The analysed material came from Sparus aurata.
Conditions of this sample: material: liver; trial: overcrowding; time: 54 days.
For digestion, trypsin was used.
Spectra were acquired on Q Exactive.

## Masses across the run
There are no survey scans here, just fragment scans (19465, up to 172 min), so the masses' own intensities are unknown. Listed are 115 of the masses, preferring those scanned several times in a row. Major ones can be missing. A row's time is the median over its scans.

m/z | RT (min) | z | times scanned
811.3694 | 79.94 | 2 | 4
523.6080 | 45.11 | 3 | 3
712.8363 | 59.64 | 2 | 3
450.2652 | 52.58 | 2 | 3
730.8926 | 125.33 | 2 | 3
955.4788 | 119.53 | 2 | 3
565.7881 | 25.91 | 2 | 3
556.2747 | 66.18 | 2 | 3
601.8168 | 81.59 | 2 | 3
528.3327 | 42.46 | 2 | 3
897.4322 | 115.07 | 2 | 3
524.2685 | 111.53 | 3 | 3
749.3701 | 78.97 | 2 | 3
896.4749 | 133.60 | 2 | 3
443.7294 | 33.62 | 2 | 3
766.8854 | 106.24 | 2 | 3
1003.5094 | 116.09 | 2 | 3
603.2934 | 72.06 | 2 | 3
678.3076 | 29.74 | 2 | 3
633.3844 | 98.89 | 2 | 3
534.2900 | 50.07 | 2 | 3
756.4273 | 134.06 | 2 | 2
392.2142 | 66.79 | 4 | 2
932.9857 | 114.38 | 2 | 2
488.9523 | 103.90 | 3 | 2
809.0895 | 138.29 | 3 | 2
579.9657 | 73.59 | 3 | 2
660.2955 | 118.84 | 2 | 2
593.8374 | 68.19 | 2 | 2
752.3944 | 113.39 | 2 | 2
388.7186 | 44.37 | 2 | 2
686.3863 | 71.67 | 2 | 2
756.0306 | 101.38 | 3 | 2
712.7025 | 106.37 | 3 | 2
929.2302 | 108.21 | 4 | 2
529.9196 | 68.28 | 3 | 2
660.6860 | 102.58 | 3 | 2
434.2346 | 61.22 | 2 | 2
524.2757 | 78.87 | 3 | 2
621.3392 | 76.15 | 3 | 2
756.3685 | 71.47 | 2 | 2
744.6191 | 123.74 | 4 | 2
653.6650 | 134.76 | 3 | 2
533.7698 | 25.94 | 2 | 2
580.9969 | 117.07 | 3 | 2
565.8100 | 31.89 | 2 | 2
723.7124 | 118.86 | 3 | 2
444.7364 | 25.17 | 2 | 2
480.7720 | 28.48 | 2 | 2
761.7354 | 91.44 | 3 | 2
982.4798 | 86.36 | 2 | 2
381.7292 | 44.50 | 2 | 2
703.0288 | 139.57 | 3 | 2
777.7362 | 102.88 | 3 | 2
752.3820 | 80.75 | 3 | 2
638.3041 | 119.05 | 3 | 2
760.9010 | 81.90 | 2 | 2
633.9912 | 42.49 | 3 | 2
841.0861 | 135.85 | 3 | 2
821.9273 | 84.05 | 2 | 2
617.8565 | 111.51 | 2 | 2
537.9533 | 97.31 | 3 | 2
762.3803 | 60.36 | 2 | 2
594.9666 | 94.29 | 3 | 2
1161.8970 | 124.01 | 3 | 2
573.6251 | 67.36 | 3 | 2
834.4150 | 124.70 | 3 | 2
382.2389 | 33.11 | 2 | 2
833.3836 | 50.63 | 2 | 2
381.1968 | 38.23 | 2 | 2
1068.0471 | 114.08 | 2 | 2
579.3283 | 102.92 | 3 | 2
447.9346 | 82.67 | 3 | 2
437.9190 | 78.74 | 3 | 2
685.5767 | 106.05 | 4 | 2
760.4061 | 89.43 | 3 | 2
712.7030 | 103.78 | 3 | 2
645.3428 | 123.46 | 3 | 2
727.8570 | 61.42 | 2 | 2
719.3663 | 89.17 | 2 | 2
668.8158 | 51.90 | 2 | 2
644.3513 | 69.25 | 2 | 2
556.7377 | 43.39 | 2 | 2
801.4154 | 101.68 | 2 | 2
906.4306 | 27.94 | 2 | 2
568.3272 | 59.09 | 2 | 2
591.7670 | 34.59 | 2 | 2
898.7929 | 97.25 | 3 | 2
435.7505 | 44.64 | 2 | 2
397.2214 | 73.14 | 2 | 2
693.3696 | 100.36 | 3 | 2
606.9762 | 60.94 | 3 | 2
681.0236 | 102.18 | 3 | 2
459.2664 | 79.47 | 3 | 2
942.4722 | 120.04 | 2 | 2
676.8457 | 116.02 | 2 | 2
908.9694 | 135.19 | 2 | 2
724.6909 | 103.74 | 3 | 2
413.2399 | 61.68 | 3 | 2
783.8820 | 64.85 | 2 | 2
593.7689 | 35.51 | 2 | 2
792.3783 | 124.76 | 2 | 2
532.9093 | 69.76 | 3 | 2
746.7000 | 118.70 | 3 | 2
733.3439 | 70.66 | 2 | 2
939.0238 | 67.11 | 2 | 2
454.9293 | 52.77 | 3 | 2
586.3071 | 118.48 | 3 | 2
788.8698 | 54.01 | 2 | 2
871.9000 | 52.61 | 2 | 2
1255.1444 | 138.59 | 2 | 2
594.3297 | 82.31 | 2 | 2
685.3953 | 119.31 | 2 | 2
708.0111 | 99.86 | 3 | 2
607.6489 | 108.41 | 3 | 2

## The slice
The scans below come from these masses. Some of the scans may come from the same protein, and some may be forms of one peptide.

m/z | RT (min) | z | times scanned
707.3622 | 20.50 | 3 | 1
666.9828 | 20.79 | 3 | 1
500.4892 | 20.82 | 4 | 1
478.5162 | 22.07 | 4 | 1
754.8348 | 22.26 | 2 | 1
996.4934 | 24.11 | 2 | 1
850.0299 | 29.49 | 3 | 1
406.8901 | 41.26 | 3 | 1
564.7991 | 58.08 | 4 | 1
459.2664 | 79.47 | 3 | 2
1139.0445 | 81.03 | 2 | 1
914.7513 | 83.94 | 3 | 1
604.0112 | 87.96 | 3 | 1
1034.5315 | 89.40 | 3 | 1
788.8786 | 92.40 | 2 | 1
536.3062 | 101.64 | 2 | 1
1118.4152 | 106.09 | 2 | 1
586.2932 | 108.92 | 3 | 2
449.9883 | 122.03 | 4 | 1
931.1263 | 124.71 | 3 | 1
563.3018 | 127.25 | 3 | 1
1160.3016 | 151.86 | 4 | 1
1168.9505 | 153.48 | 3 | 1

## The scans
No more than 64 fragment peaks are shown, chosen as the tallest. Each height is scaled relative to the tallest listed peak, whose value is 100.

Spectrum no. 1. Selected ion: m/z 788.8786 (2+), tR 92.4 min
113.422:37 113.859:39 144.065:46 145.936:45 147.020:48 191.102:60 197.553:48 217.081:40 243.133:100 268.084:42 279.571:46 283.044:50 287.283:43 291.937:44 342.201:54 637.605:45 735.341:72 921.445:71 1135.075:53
Possible peptides: {"LEVVQESVQQMDTA": "tentative, 60%"}
Ions assigned: [(191.102, "y2"), (243.133, "b2"), (342.201, "b3")]

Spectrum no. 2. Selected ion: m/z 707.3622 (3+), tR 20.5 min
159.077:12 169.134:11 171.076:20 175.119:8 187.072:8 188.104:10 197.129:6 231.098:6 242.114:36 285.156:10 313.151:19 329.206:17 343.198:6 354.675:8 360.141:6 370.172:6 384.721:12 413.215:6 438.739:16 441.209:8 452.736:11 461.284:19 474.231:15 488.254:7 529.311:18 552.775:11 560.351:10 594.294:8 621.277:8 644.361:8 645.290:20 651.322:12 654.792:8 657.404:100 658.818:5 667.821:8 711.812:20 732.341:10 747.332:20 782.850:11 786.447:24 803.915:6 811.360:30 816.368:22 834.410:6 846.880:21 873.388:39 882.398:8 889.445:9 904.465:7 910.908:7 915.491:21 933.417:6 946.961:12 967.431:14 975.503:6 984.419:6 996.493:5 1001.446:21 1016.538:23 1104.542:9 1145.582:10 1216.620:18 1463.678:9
Possible peptides: {"KVN(deam)GNHGPVAETEEPVTGRK": "confident, 99%"}
Ions assigned: [(159.077, "internal TG"), (169.134, "internal PV-CO"), (197.129, "internal PV"), (231.098, "internal ET"), (329.206, "y6²⁺"), (343.198, "b3"), (354.675, "b7²⁺"), (360.141, "internal ETE"), (384.721, "y7-H2O²⁺"), (452.736, "b9²⁺"), (461.284, "y4"), (488.254, "b10²⁺"), (552.775, "b11²⁺"), (560.351, "y5"), (594.294, "b12-H2O²⁺"), (651.322, "b6"), (657.404, "y6"), (658.818, "b13-H2O²⁺"), (667.821, "b13²⁺"), (732.341, "b14²⁺"), (786.447, "y7"), (803.915, "y15²⁺"), (889.445, "y17²⁺"), (904.465, "b9"), (915.491, "y8"), (946.961, "y18²⁺"), (975.503, "b10"), (996.493, "y19²⁺"), (1016.538, "y9"), (1104.542, "b11"), (1145.582, "y10"), (1216.620, "y11"), (1463.678, "b14")]

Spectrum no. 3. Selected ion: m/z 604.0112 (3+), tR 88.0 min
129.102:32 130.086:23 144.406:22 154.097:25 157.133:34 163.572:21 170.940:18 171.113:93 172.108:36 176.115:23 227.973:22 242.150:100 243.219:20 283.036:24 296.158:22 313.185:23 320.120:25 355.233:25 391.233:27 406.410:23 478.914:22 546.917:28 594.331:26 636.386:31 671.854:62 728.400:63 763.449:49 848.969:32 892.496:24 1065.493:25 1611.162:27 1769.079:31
Possible peptides: {"LGALLALNGRDVENLNK": "fairly confident, 90%"}
Ions assigned: [(129.102, "y1-H2O"), (130.086, "y1-NH3"), (171.113, "b2"), (242.150, "b3"), (355.233, "b4"), (671.854, "y12²⁺"), (728.400, "y13²⁺"), (848.969, "y16²⁺")]

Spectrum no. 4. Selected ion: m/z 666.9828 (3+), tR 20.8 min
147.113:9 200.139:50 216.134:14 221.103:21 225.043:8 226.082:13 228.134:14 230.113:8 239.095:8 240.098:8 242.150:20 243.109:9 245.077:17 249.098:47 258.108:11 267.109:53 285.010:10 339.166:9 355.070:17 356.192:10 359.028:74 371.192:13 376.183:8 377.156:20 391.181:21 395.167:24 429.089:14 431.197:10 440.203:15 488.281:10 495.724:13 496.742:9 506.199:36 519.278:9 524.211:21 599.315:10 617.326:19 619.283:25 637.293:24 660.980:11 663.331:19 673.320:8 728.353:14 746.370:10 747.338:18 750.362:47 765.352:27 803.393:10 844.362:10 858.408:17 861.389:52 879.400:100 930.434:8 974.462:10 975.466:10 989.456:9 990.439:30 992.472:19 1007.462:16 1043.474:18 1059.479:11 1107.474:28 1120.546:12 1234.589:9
Possible peptides: {"EHQELQNLQESGSKKED": "confident, 99%"}
Ions assigned: [(200.139, "internal NL-CO"), (216.134, "internal SK"), (228.134, "internal NL"), (230.113, "internal QE-CO"), (240.098, "internal QE-H2O"), (242.150, "internal LQ"), (243.109, "internal QN"), (245.077, "y2-H2O"), (249.098, "b2-H2O"), (258.108, "internal QE"), (267.109, "b2"), (356.192, "internal LQN"), (371.192, "internal QEL"), (377.156, "b3-H2O"), (391.181, "y3"), (395.167, "b3"), (431.197, "b7-H2O²⁺"), (440.203, "b7²⁺"), (495.724, "y9-NH3²⁺"), (496.742, "b8²⁺"), (506.199, "b4-H2O"), (519.278, "y4"), (524.211, "b4"), (619.283, "b5-H2O"), (637.293, "b5"), (660.980, "parent-H2O³⁺"), (663.331, "y6"), (673.320, "y12-NH3²⁺"), (747.338, "b6-H2O"), (750.362, "y7"), (765.352, "b6"), (858.408, "y15-NH3²⁺"), (861.389, "b7-H2O"), (879.400, "b7"), (974.462, "b8-H2O"), (975.466, "b8-H2O isotope"), (989.456, "y9-H2O"), (990.439, "y9-NH3"), (992.472, "b8"), (1007.462, "y9"), (1120.546, "b9"), (1234.589, "y11")]

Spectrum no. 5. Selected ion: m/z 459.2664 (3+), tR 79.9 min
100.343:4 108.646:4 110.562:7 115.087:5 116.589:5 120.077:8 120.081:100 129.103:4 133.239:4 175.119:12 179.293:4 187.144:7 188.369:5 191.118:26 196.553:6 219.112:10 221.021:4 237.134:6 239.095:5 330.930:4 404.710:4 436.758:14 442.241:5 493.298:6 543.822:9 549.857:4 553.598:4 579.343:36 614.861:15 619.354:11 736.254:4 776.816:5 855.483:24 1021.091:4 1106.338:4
Possible peptides: {"FAATIPRPFTVR": "confident, 99%"}
Ions assigned: [(120.081, "imm(F)"), (175.119, "y1"), (191.118, "a2"), (219.112, "b2"), (436.758, "y7²⁺"), (493.298, "y8²⁺"), (543.822, "y9²⁺"), (579.343, "y10²⁺"), (614.861, "y11²⁺"), (619.354, "y5"), (855.483, "y7-NH3")]

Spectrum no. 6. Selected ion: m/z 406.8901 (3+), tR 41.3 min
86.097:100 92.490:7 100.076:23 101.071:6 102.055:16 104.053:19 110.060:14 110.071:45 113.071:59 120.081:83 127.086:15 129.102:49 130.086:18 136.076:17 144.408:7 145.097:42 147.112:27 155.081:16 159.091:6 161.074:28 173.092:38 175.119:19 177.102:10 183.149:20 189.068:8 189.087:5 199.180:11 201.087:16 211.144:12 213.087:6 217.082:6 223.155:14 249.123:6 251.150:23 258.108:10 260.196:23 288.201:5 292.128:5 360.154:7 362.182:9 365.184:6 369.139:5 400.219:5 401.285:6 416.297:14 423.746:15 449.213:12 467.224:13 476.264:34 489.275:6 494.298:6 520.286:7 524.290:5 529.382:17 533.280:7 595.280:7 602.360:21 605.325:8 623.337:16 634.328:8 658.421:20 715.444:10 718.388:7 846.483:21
Possible peptides: {"ATAEGMELLRK": "confident, 98%"}
Ions assigned: [(86.097, "imm(L/I)"), (102.055, "imm(E)"), (104.053, "imm(M)"), (129.102, "y1-H2O"), (130.086, "y1-NH3"), (145.097, "a2"), (147.112, "y1"), (155.081, "b2-H2O"), (173.092, "b2"), (258.108, "internal AEG"), (416.297, "y3"), (423.746, "y7²⁺"), (529.382, "y4"), (658.421, "y5"), (846.483, "y7")]

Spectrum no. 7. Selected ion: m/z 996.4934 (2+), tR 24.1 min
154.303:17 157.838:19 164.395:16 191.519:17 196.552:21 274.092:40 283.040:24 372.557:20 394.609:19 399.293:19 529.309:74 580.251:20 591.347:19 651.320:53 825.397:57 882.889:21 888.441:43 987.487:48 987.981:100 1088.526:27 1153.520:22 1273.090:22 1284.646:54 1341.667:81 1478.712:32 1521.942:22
Relative to scan 2, this peptide measures about 128.09 Da lighter. Shared peaks include scan 2's b6. Shifted by that mass, divided by the ion's charge: scan 2's y6 to 529.309 (y5 here), y9 to 888.441 (y8 here), y11 to 1088.526 (y10 here), y17²⁺ to 825.397 (y16²⁺ here).
Possible peptides: {"KVN(deam)GNHGPVAETEEPVTGR": "fairly confident, 90%"}
Ions assigned: [(529.309, "y5"), (651.320, "b6"), (825.397, "y16²⁺"), (888.441, "y8"), (987.487, "parent-H2O²⁺"), (987.981, "parent-NH3²⁺"), (1088.526, "y10"), (1284.646, "y12"), (1341.667, "y13"), (1478.712, "y14")]

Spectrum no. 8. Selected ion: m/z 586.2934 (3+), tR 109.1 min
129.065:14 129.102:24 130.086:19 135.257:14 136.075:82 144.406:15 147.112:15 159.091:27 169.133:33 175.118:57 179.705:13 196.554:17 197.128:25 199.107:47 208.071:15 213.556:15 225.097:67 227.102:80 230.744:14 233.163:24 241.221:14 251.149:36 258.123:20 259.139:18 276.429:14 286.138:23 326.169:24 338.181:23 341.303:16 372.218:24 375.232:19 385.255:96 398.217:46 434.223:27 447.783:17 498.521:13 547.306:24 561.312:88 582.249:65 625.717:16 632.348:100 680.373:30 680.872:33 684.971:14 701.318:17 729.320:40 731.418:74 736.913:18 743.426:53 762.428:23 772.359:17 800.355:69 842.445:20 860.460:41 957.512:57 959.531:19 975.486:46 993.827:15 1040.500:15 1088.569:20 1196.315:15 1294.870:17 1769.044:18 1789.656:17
Possible peptides: {"SHIEDFAPEVAWVTR": "confident, 99%"}
Ions assigned: [(159.091, "imm(W)"), (175.118, "y1"), (225.097, "b2"), (259.139, "y2-NH3"), (326.169, "internal PEV"), (338.181, "b3"), (375.232, "y3"), (561.312, "y4"), (582.249, "b5"), (632.348, "y5"), (701.318, "a6"), (729.320, "b6"), (731.418, "y6"), (772.359, "a7"), (800.355, "b7"), (842.445, "y7-H2O"), (860.460, "y7"), (957.512, "y8")]

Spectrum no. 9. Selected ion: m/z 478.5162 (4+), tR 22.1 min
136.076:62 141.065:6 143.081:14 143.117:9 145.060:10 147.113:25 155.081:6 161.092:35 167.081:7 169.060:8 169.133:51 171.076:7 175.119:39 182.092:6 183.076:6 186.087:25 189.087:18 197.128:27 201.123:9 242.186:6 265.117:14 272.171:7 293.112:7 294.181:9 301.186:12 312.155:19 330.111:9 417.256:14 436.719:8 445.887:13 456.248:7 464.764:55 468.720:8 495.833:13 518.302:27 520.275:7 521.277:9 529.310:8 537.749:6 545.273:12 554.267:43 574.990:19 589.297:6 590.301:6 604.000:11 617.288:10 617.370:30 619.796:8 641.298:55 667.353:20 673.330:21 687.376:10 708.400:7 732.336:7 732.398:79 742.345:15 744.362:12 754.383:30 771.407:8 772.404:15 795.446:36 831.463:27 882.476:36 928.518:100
Possible peptides: {"TSGGRPADLKPVDVTNKR": "confident, 99%"}
Ions assigned: [(161.092, "a2"), (171.076, "b2-H2O"), (175.119, "y1"), (189.087, "b2"), (312.155, "internal PVD"), (417.256, "y3"), (456.248, "y8-NH3²⁺"), (464.764, "y8²⁺"), (518.302, "y4"), (574.990, "y16³⁺"), (604.000, "y17³⁺"), (617.370, "y5"), (732.398, "y6"), (742.345, "b8"), (831.463, "y7"), (928.518, "y8")]

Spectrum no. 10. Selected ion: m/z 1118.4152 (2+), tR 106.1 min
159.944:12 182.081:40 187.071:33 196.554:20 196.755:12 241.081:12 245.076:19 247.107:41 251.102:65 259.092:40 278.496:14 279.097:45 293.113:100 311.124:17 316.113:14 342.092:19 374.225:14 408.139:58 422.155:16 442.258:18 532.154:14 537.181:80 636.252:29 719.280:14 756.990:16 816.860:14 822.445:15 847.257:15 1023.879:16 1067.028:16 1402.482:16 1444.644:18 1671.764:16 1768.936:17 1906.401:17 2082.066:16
Possible peptides: {"DYEEVGADSLGDEDDEGEEY": "fairly confident, 90%"}
Ions assigned: [(182.081, "y1"), (187.071, "internal AD"), (241.081, "internal EE-H2O"), (245.076, "internal DE"), (251.102, "a2"), (259.092, "internal EE"), (279.097, "b2"), (293.113, "y2-H2O"), (311.124, "y2"), (316.113, "internal EGE"), (408.139, "b3"), (422.155, "y3-H2O"), (537.181, "b4"), (636.252, "b5")]

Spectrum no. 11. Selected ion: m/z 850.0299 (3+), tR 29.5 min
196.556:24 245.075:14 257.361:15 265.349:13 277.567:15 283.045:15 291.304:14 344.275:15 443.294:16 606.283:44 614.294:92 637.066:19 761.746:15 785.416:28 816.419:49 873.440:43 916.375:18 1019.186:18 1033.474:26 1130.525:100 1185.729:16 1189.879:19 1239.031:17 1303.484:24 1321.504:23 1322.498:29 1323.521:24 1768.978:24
Possible peptides: {"DKDSDKEDEDSGPPC(cam)GPISTNER": "fairly confident, 90%"}
Ions assigned: [(245.075, "internal ED"), (606.283, "y5"), (614.294, "y11²⁺"), (816.419, "y7"), (873.440, "y8"), (1033.474, "y9"), (1130.525, "y10"), (1303.484, "b12-H2O"), (1321.504, "b12"), (1322.498, "b12 isotope")]

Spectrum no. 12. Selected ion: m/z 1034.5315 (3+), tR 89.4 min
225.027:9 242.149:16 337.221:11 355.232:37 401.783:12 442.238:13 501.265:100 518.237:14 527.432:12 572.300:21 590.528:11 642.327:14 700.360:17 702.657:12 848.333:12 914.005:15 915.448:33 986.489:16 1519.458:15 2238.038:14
Possible peptides: {"LLQIAGISPHGNALGASMQQQASQQAPQEK": "tentative, 60%"}
Ions assigned: [(242.149, "internal LQ"), (337.221, "b3-H2O"), (355.232, "b3"), (501.265, "y4"), (572.300, "y5"), (700.360, "y6"), (915.448, "y8"), (986.489, "y9")]

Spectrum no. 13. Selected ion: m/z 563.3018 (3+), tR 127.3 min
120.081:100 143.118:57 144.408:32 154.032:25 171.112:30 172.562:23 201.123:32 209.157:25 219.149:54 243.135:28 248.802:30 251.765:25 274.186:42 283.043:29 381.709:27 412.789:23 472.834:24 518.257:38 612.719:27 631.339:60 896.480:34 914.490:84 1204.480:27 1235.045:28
Possible peptides: {"AVFVDLEPSVIDEVR": "fairly confident, 90%"}
Ions assigned: [(120.081, "imm(F)"), (143.118, "a2"), (171.112, "b2"), (243.135, "internal LE"), (274.186, "y2"), (518.257, "y4"), (631.339, "y5"), (896.480, "y8-H2O"), (914.490, "y8")]

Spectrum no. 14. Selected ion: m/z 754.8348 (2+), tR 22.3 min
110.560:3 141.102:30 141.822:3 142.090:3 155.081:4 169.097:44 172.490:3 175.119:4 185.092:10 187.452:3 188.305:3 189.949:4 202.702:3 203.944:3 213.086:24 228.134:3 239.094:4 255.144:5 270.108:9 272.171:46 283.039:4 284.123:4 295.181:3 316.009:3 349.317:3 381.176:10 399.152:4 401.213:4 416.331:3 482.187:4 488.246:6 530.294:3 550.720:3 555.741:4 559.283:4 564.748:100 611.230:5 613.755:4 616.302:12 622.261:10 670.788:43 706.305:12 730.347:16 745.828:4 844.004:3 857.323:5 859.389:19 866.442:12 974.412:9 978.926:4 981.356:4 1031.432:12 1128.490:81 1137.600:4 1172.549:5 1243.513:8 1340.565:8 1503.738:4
Possible peptides: {"PAPDPGDENGASEPR": "confident, 99%"}
Ions assigned: [(141.102, "a2"), (155.081, "internal PG"), (169.097, "b2"), (175.119, "y1"), (185.092, "internal PD-CO"), (213.086, "internal PD"), (255.144, "y2-NH3"), (270.108, "internal DPG"), (272.171, "y2"), (284.123, "internal APD"), (381.176, "b4"), (399.152, "internal PGDE"), (401.213, "y3"), (482.187, "internal PDPGD"), (488.246, "y4"), (555.741, "y11-H2O²⁺"), (559.283, "y5"), (564.748, "y11²⁺"), (611.230, "internal PDPGDE"), (616.302, "y6"), (622.261, "y12²⁺"), (670.788, "y13²⁺"), (706.305, "y14²⁺"), (730.347, "y7"), (745.828, "parent-H2O²⁺"), (859.389, "y8"), (974.412, "y9"), (1031.432, "y10"), (1128.490, "y11"), (1243.513, "y12"), (1340.565, "y13")]

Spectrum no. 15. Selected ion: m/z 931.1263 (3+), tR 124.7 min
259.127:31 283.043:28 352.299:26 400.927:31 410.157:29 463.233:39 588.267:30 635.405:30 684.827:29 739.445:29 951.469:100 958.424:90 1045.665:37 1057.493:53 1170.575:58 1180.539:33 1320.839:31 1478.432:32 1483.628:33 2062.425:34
Possible peptides: {"DISYHNEVVIISNDQIGGFQVMQGK": "tentative, 60%"}
Ions assigned: [(463.233, "y4"), (951.469, "y9"), (958.424, "b8"), (1057.493, "b9"), (1170.575, "b10")]

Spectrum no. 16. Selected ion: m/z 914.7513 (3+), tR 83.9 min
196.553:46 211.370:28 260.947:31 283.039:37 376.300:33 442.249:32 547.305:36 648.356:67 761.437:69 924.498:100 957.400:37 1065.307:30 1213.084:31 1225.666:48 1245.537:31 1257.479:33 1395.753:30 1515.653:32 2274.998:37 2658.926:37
Possible peptides: {"EMGRPEEQDDSENSTIYITGLTEK": "fairly confident, 90%"}
Ions assigned: [(547.305, "y5"), (648.356, "y6"), (761.437, "y7"), (924.498, "y8"), (957.400, "b8"), (1213.084, "y21²⁺"), (1225.666, "y11"), (1257.479, "b11-NH3")]

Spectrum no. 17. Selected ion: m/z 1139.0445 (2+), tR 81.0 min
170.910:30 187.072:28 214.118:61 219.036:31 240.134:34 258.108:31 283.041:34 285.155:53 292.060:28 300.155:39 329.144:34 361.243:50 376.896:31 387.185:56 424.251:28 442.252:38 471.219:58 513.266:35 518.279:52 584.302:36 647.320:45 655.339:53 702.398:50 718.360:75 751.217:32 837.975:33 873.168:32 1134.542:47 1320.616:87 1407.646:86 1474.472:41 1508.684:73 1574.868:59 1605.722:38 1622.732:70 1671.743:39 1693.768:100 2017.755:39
Possible peptides: {"AAAAADLANTSGETDTVAEIEEK": "confident, 99%"}
Ions assigned: [(187.072, "internal AD"), (214.118, "b3"), (258.108, "internal AAD"), (285.155, "b4"), (300.155, "internal ADL"), (329.144, "internal AAAD"), (387.185, "y3-H2O"), (471.219, "b6"), (518.279, "y4"), (584.302, "b7"), (647.320, "y5"), (655.339, "b8"), (718.360, "y6"), (1134.542, "y10"), (1320.616, "y12"), (1407.646, "y13"), (1508.684, "y14"), (1605.722, "y15-NH3"), (1622.732, "y15"), (1693.768, "y16")]

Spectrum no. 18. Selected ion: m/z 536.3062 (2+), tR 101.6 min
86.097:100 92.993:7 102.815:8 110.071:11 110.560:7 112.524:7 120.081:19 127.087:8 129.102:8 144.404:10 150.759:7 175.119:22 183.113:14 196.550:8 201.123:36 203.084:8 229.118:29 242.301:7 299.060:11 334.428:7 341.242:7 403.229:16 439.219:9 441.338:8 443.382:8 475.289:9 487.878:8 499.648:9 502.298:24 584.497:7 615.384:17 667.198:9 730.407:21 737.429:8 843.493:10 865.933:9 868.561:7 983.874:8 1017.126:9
Possible peptides: {"EVIDLVLDR": "confident, 99%"}
Ions assigned: [(86.097, "imm(L/I)"), (175.119, "y1"), (201.123, "a2"), (229.118, "b2"), (403.229, "y3"), (439.219, "b4-H2O"), (502.298, "y4"), (615.384, "y5"), (730.407, "y6"), (843.493, "y7")]

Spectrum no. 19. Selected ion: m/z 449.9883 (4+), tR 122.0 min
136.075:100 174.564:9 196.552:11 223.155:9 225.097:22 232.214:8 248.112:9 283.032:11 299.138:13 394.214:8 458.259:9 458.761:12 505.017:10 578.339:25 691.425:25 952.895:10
Possible peptides: {"EAYYELISHIFAGRK": "tentative, 60%"}
Ions assigned: [(136.075, "imm(Y)"), (225.097, "internal SH"), (458.259, "y8²⁺"), (578.339, "y5"), (691.425, "y6")]

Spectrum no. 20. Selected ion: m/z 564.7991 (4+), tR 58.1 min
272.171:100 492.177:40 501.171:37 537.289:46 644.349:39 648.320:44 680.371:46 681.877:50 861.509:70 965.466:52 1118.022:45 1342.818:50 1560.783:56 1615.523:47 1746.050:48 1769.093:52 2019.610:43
Possible peptides: {"VDGHGESLVALTESPVKPHQR": "tentative, 60%"}
Ions assigned: [(537.289, "y4"), (681.877, "y12²⁺"), (861.509, "y7"), (965.466, "b10")]

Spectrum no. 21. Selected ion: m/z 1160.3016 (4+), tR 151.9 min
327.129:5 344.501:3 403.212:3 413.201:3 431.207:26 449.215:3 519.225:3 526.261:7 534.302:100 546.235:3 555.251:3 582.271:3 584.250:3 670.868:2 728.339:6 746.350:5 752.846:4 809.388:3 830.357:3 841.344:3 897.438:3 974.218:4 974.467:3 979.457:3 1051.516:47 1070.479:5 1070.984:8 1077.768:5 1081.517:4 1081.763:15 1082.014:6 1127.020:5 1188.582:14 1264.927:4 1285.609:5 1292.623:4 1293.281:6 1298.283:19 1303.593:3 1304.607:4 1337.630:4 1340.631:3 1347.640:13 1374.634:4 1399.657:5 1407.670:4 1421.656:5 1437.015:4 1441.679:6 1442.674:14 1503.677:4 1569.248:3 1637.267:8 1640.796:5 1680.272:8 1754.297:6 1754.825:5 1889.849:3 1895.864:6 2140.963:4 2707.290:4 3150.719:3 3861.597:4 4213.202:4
Possible peptides: {"DTVPWFPNDIQDLDRFANQILSYGSELEADHPGFTDPVYR": "fairly confident, 90%"}
Ions assigned: [(327.129, "internal PND"), (413.201, "b4"), (431.207, "internal PWF"), (526.261, "y9²⁺"), (534.302, "y4"), (728.339, "b6-H2O"), (746.350, "b6"), (897.438, "y7"), (1051.516, "y9"), (1070.479, "y19²⁺"), (1070.984, "y19²⁺ isotope"), (1081.517, "y37⁴⁺"), (1081.763, "y37⁴⁺ isotope"), (1082.014, "y37⁴⁺ 2nd isotope"), (1127.020, "y20²⁺"), (1188.582, "y10"), (1298.283, "y34³⁺"), (1303.593, "y11"), (1304.607, "y23²⁺"), (1374.634, "y12"), (1441.679, "y37³⁺"), (1503.677, "y13"), (1889.849, "y17")]

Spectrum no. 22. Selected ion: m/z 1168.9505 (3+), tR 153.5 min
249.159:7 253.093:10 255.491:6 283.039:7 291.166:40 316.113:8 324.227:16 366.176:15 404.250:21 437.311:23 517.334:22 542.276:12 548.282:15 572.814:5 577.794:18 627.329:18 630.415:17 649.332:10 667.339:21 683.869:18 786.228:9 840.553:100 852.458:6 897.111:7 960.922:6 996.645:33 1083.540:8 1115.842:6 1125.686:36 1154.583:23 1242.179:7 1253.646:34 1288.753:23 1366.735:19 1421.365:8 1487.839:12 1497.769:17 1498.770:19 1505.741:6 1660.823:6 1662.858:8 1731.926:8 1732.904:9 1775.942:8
Possible peptides: {"DHISITPTFAAVLMYIDEAQYEGVPILLISGK": "confident, 99%"}
Ions assigned: [(253.093, "b2"), (291.166, "y3"), (316.113, "internal DEA"), (324.227, "internal PIL"), (366.176, "b3"), (404.250, "y4"), (437.311, "internal PILL"), (517.334, "y5"), (542.276, "b10²⁺"), (548.282, "b5-H2O"), (577.794, "b11²⁺"), (627.329, "b12²⁺"), (630.415, "y6"), (649.332, "b6-H2O"), (667.339, "b6"), (683.869, "b13²⁺"), (840.553, "y8"), (996.645, "y10"), (1083.540, "b10"), (1125.686, "y11"), (1154.583, "b11"), (1253.646, "b12"), (1288.753, "y12"), (1366.735, "b13"), (1487.839, "y14"), (1497.769, "b14"), (1498.770, "b14 isotope"), (1660.823, "b15"), (1731.926, "y16")]

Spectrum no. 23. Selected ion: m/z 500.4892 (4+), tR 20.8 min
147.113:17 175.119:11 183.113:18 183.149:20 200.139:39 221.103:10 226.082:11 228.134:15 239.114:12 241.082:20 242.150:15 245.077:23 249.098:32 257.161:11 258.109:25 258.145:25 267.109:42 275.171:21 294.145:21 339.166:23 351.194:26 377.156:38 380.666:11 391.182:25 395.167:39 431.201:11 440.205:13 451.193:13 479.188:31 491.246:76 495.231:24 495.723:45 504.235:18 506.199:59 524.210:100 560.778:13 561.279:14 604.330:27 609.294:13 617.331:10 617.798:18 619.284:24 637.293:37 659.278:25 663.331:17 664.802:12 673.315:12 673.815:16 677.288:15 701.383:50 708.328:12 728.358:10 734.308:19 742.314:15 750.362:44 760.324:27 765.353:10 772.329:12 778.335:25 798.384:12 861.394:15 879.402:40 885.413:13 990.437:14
The same neutral mass as scan 4, at another charge and at about the same time. Shared peaks include that scan's b4, b5, b6, b7, b7²⁺, y3, y6 and y7.
Possible peptides: {"EHQELQNLQESGSKKED": "confident, 99%"}
Ions assigned: [(200.139, "internal NL-CO"), (228.134, "internal NL"), (239.114, "a2"), (242.150, "internal LQ"), (245.077, "y2-H2O"), (249.098, "b2-H2O"), (258.109, "internal QE"), (258.145, "internal KE"), (267.109, "b2"), (377.156, "b3-H2O"), (391.182, "y3"), (395.167, "b3"), (431.201, "b7-H2O²⁺"), (440.205, "b7²⁺"), (495.231, "y9-H2O²⁺"), (495.723, "y9-NH3²⁺"), (504.235, "y9²⁺"), (506.199, "b4-H2O"), (524.210, "b4"), (560.778, "b9²⁺"), (561.279, "b9²⁺ isotope"), (617.798, "y11²⁺"), (619.284, "b5-H2O"), (637.293, "b5"), (663.331, "y6"), (673.315, "y12-NH3²⁺"), (673.815, "y12-NH3²⁺ isotope"), (750.362, "y7"), (765.353, "b6"), (879.402, "b7"), (990.437, "y9-NH3")]

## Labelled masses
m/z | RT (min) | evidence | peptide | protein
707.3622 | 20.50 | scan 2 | KVN(deam)GNHGPVAETEEPVTGRK | PAH
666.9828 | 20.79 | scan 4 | EHQELQNLQESGSKKED | Endoplasmic reticulum transmembrane protein (A0A671XUG3)
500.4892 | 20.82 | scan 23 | EHQELQNLQESGSKKED | Endoplasmic reticulum transmembrane protein (A0A671XUG3)
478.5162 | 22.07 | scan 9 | TSGGRPADLKPVDVTNKR | Caldesmon 1b (A0A671WYI9)
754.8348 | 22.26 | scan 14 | PAPDPGDENGASEPR | USP5
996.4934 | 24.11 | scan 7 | KVN(deam)GNHGPVAETEEPVTGR | PAH
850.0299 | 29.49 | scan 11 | DKDSDKEDEDSGPPC(cam)GPISTNER | PSME1
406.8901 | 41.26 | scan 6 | ATAEGMELLRK | Endoplasmic reticulum transmembrane protein (A0A671XUG3)
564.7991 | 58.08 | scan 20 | VDGHGESLVALTESPVKPHQR (uncertain) | H6PD, if the peptide is right
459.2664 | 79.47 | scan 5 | FAATIPRPFTVR | PAH
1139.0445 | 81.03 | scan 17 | AAAAADLANTSGETDTVAEIEEK | CLPX
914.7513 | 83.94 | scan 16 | EMGRPEEQDDSENSTIYITGLTEK | ewsr1b
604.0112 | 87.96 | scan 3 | LGALLALNGRDVENLNK | Zgc:101858 (A0A671XMP5)
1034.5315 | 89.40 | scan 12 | LLQIAGISPHGNALGASMQQQASQQAPQEK (uncertain) | CLPX, if the peptide is right
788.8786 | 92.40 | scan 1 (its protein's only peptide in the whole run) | LEVVQESVQQMDTA (uncertain) | Proteasome subunit beta (A0A671XE49), if the peptide is right (rests on one peptide)
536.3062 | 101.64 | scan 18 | EVIDLVLDR | Tubulin alpha chain (A0A671V2Y1)
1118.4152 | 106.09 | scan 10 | DYEEVGADSLGDEDDEGEEY | Tubulin alpha chain (A0A671V2Y1)
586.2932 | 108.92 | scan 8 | SHIEDFAPEVAWVTR | EPRS1
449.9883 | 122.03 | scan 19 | EAYYELISHIFAGRK (uncertain) | H6PD, if the peptide is right
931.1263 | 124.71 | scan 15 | DISYHNEVVIISNDQIGGFQVMQGK (uncertain) | H6PD, if the peptide is right
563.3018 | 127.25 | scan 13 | AVFVDLEPSVIDEVR | a variant or close relative of Tubulin alpha chain (A0A671V2Y1)
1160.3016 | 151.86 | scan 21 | DTVPWFPNDIQDLDRFANQILSYGSELEADHPGFTDPVYR | PAH
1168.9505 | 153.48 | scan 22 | DHISITPTFAAVLMYIDEAQYEGVPILLISGK | H6PD

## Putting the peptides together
- Scans 2, 5, 7 and 21: 4 peptides of Phenylalanine-4-hydroxylase (PAH, A0A671WT04). These scans cover residues 7-26, 125-164 and 411-422 of its 467 residues.
- Scans 4, 6 and 23: 2 peptides of Endoplasmic reticulum transmembrane protein (A0A671XUG3). These scans cover residues 169-179 and 222-238 of its 238 residues.
- Scans 10, 13 and 18: 3 peptides of Tubulin alpha chain (LOC115585223, A0A671V2Y1) or of its close relatives.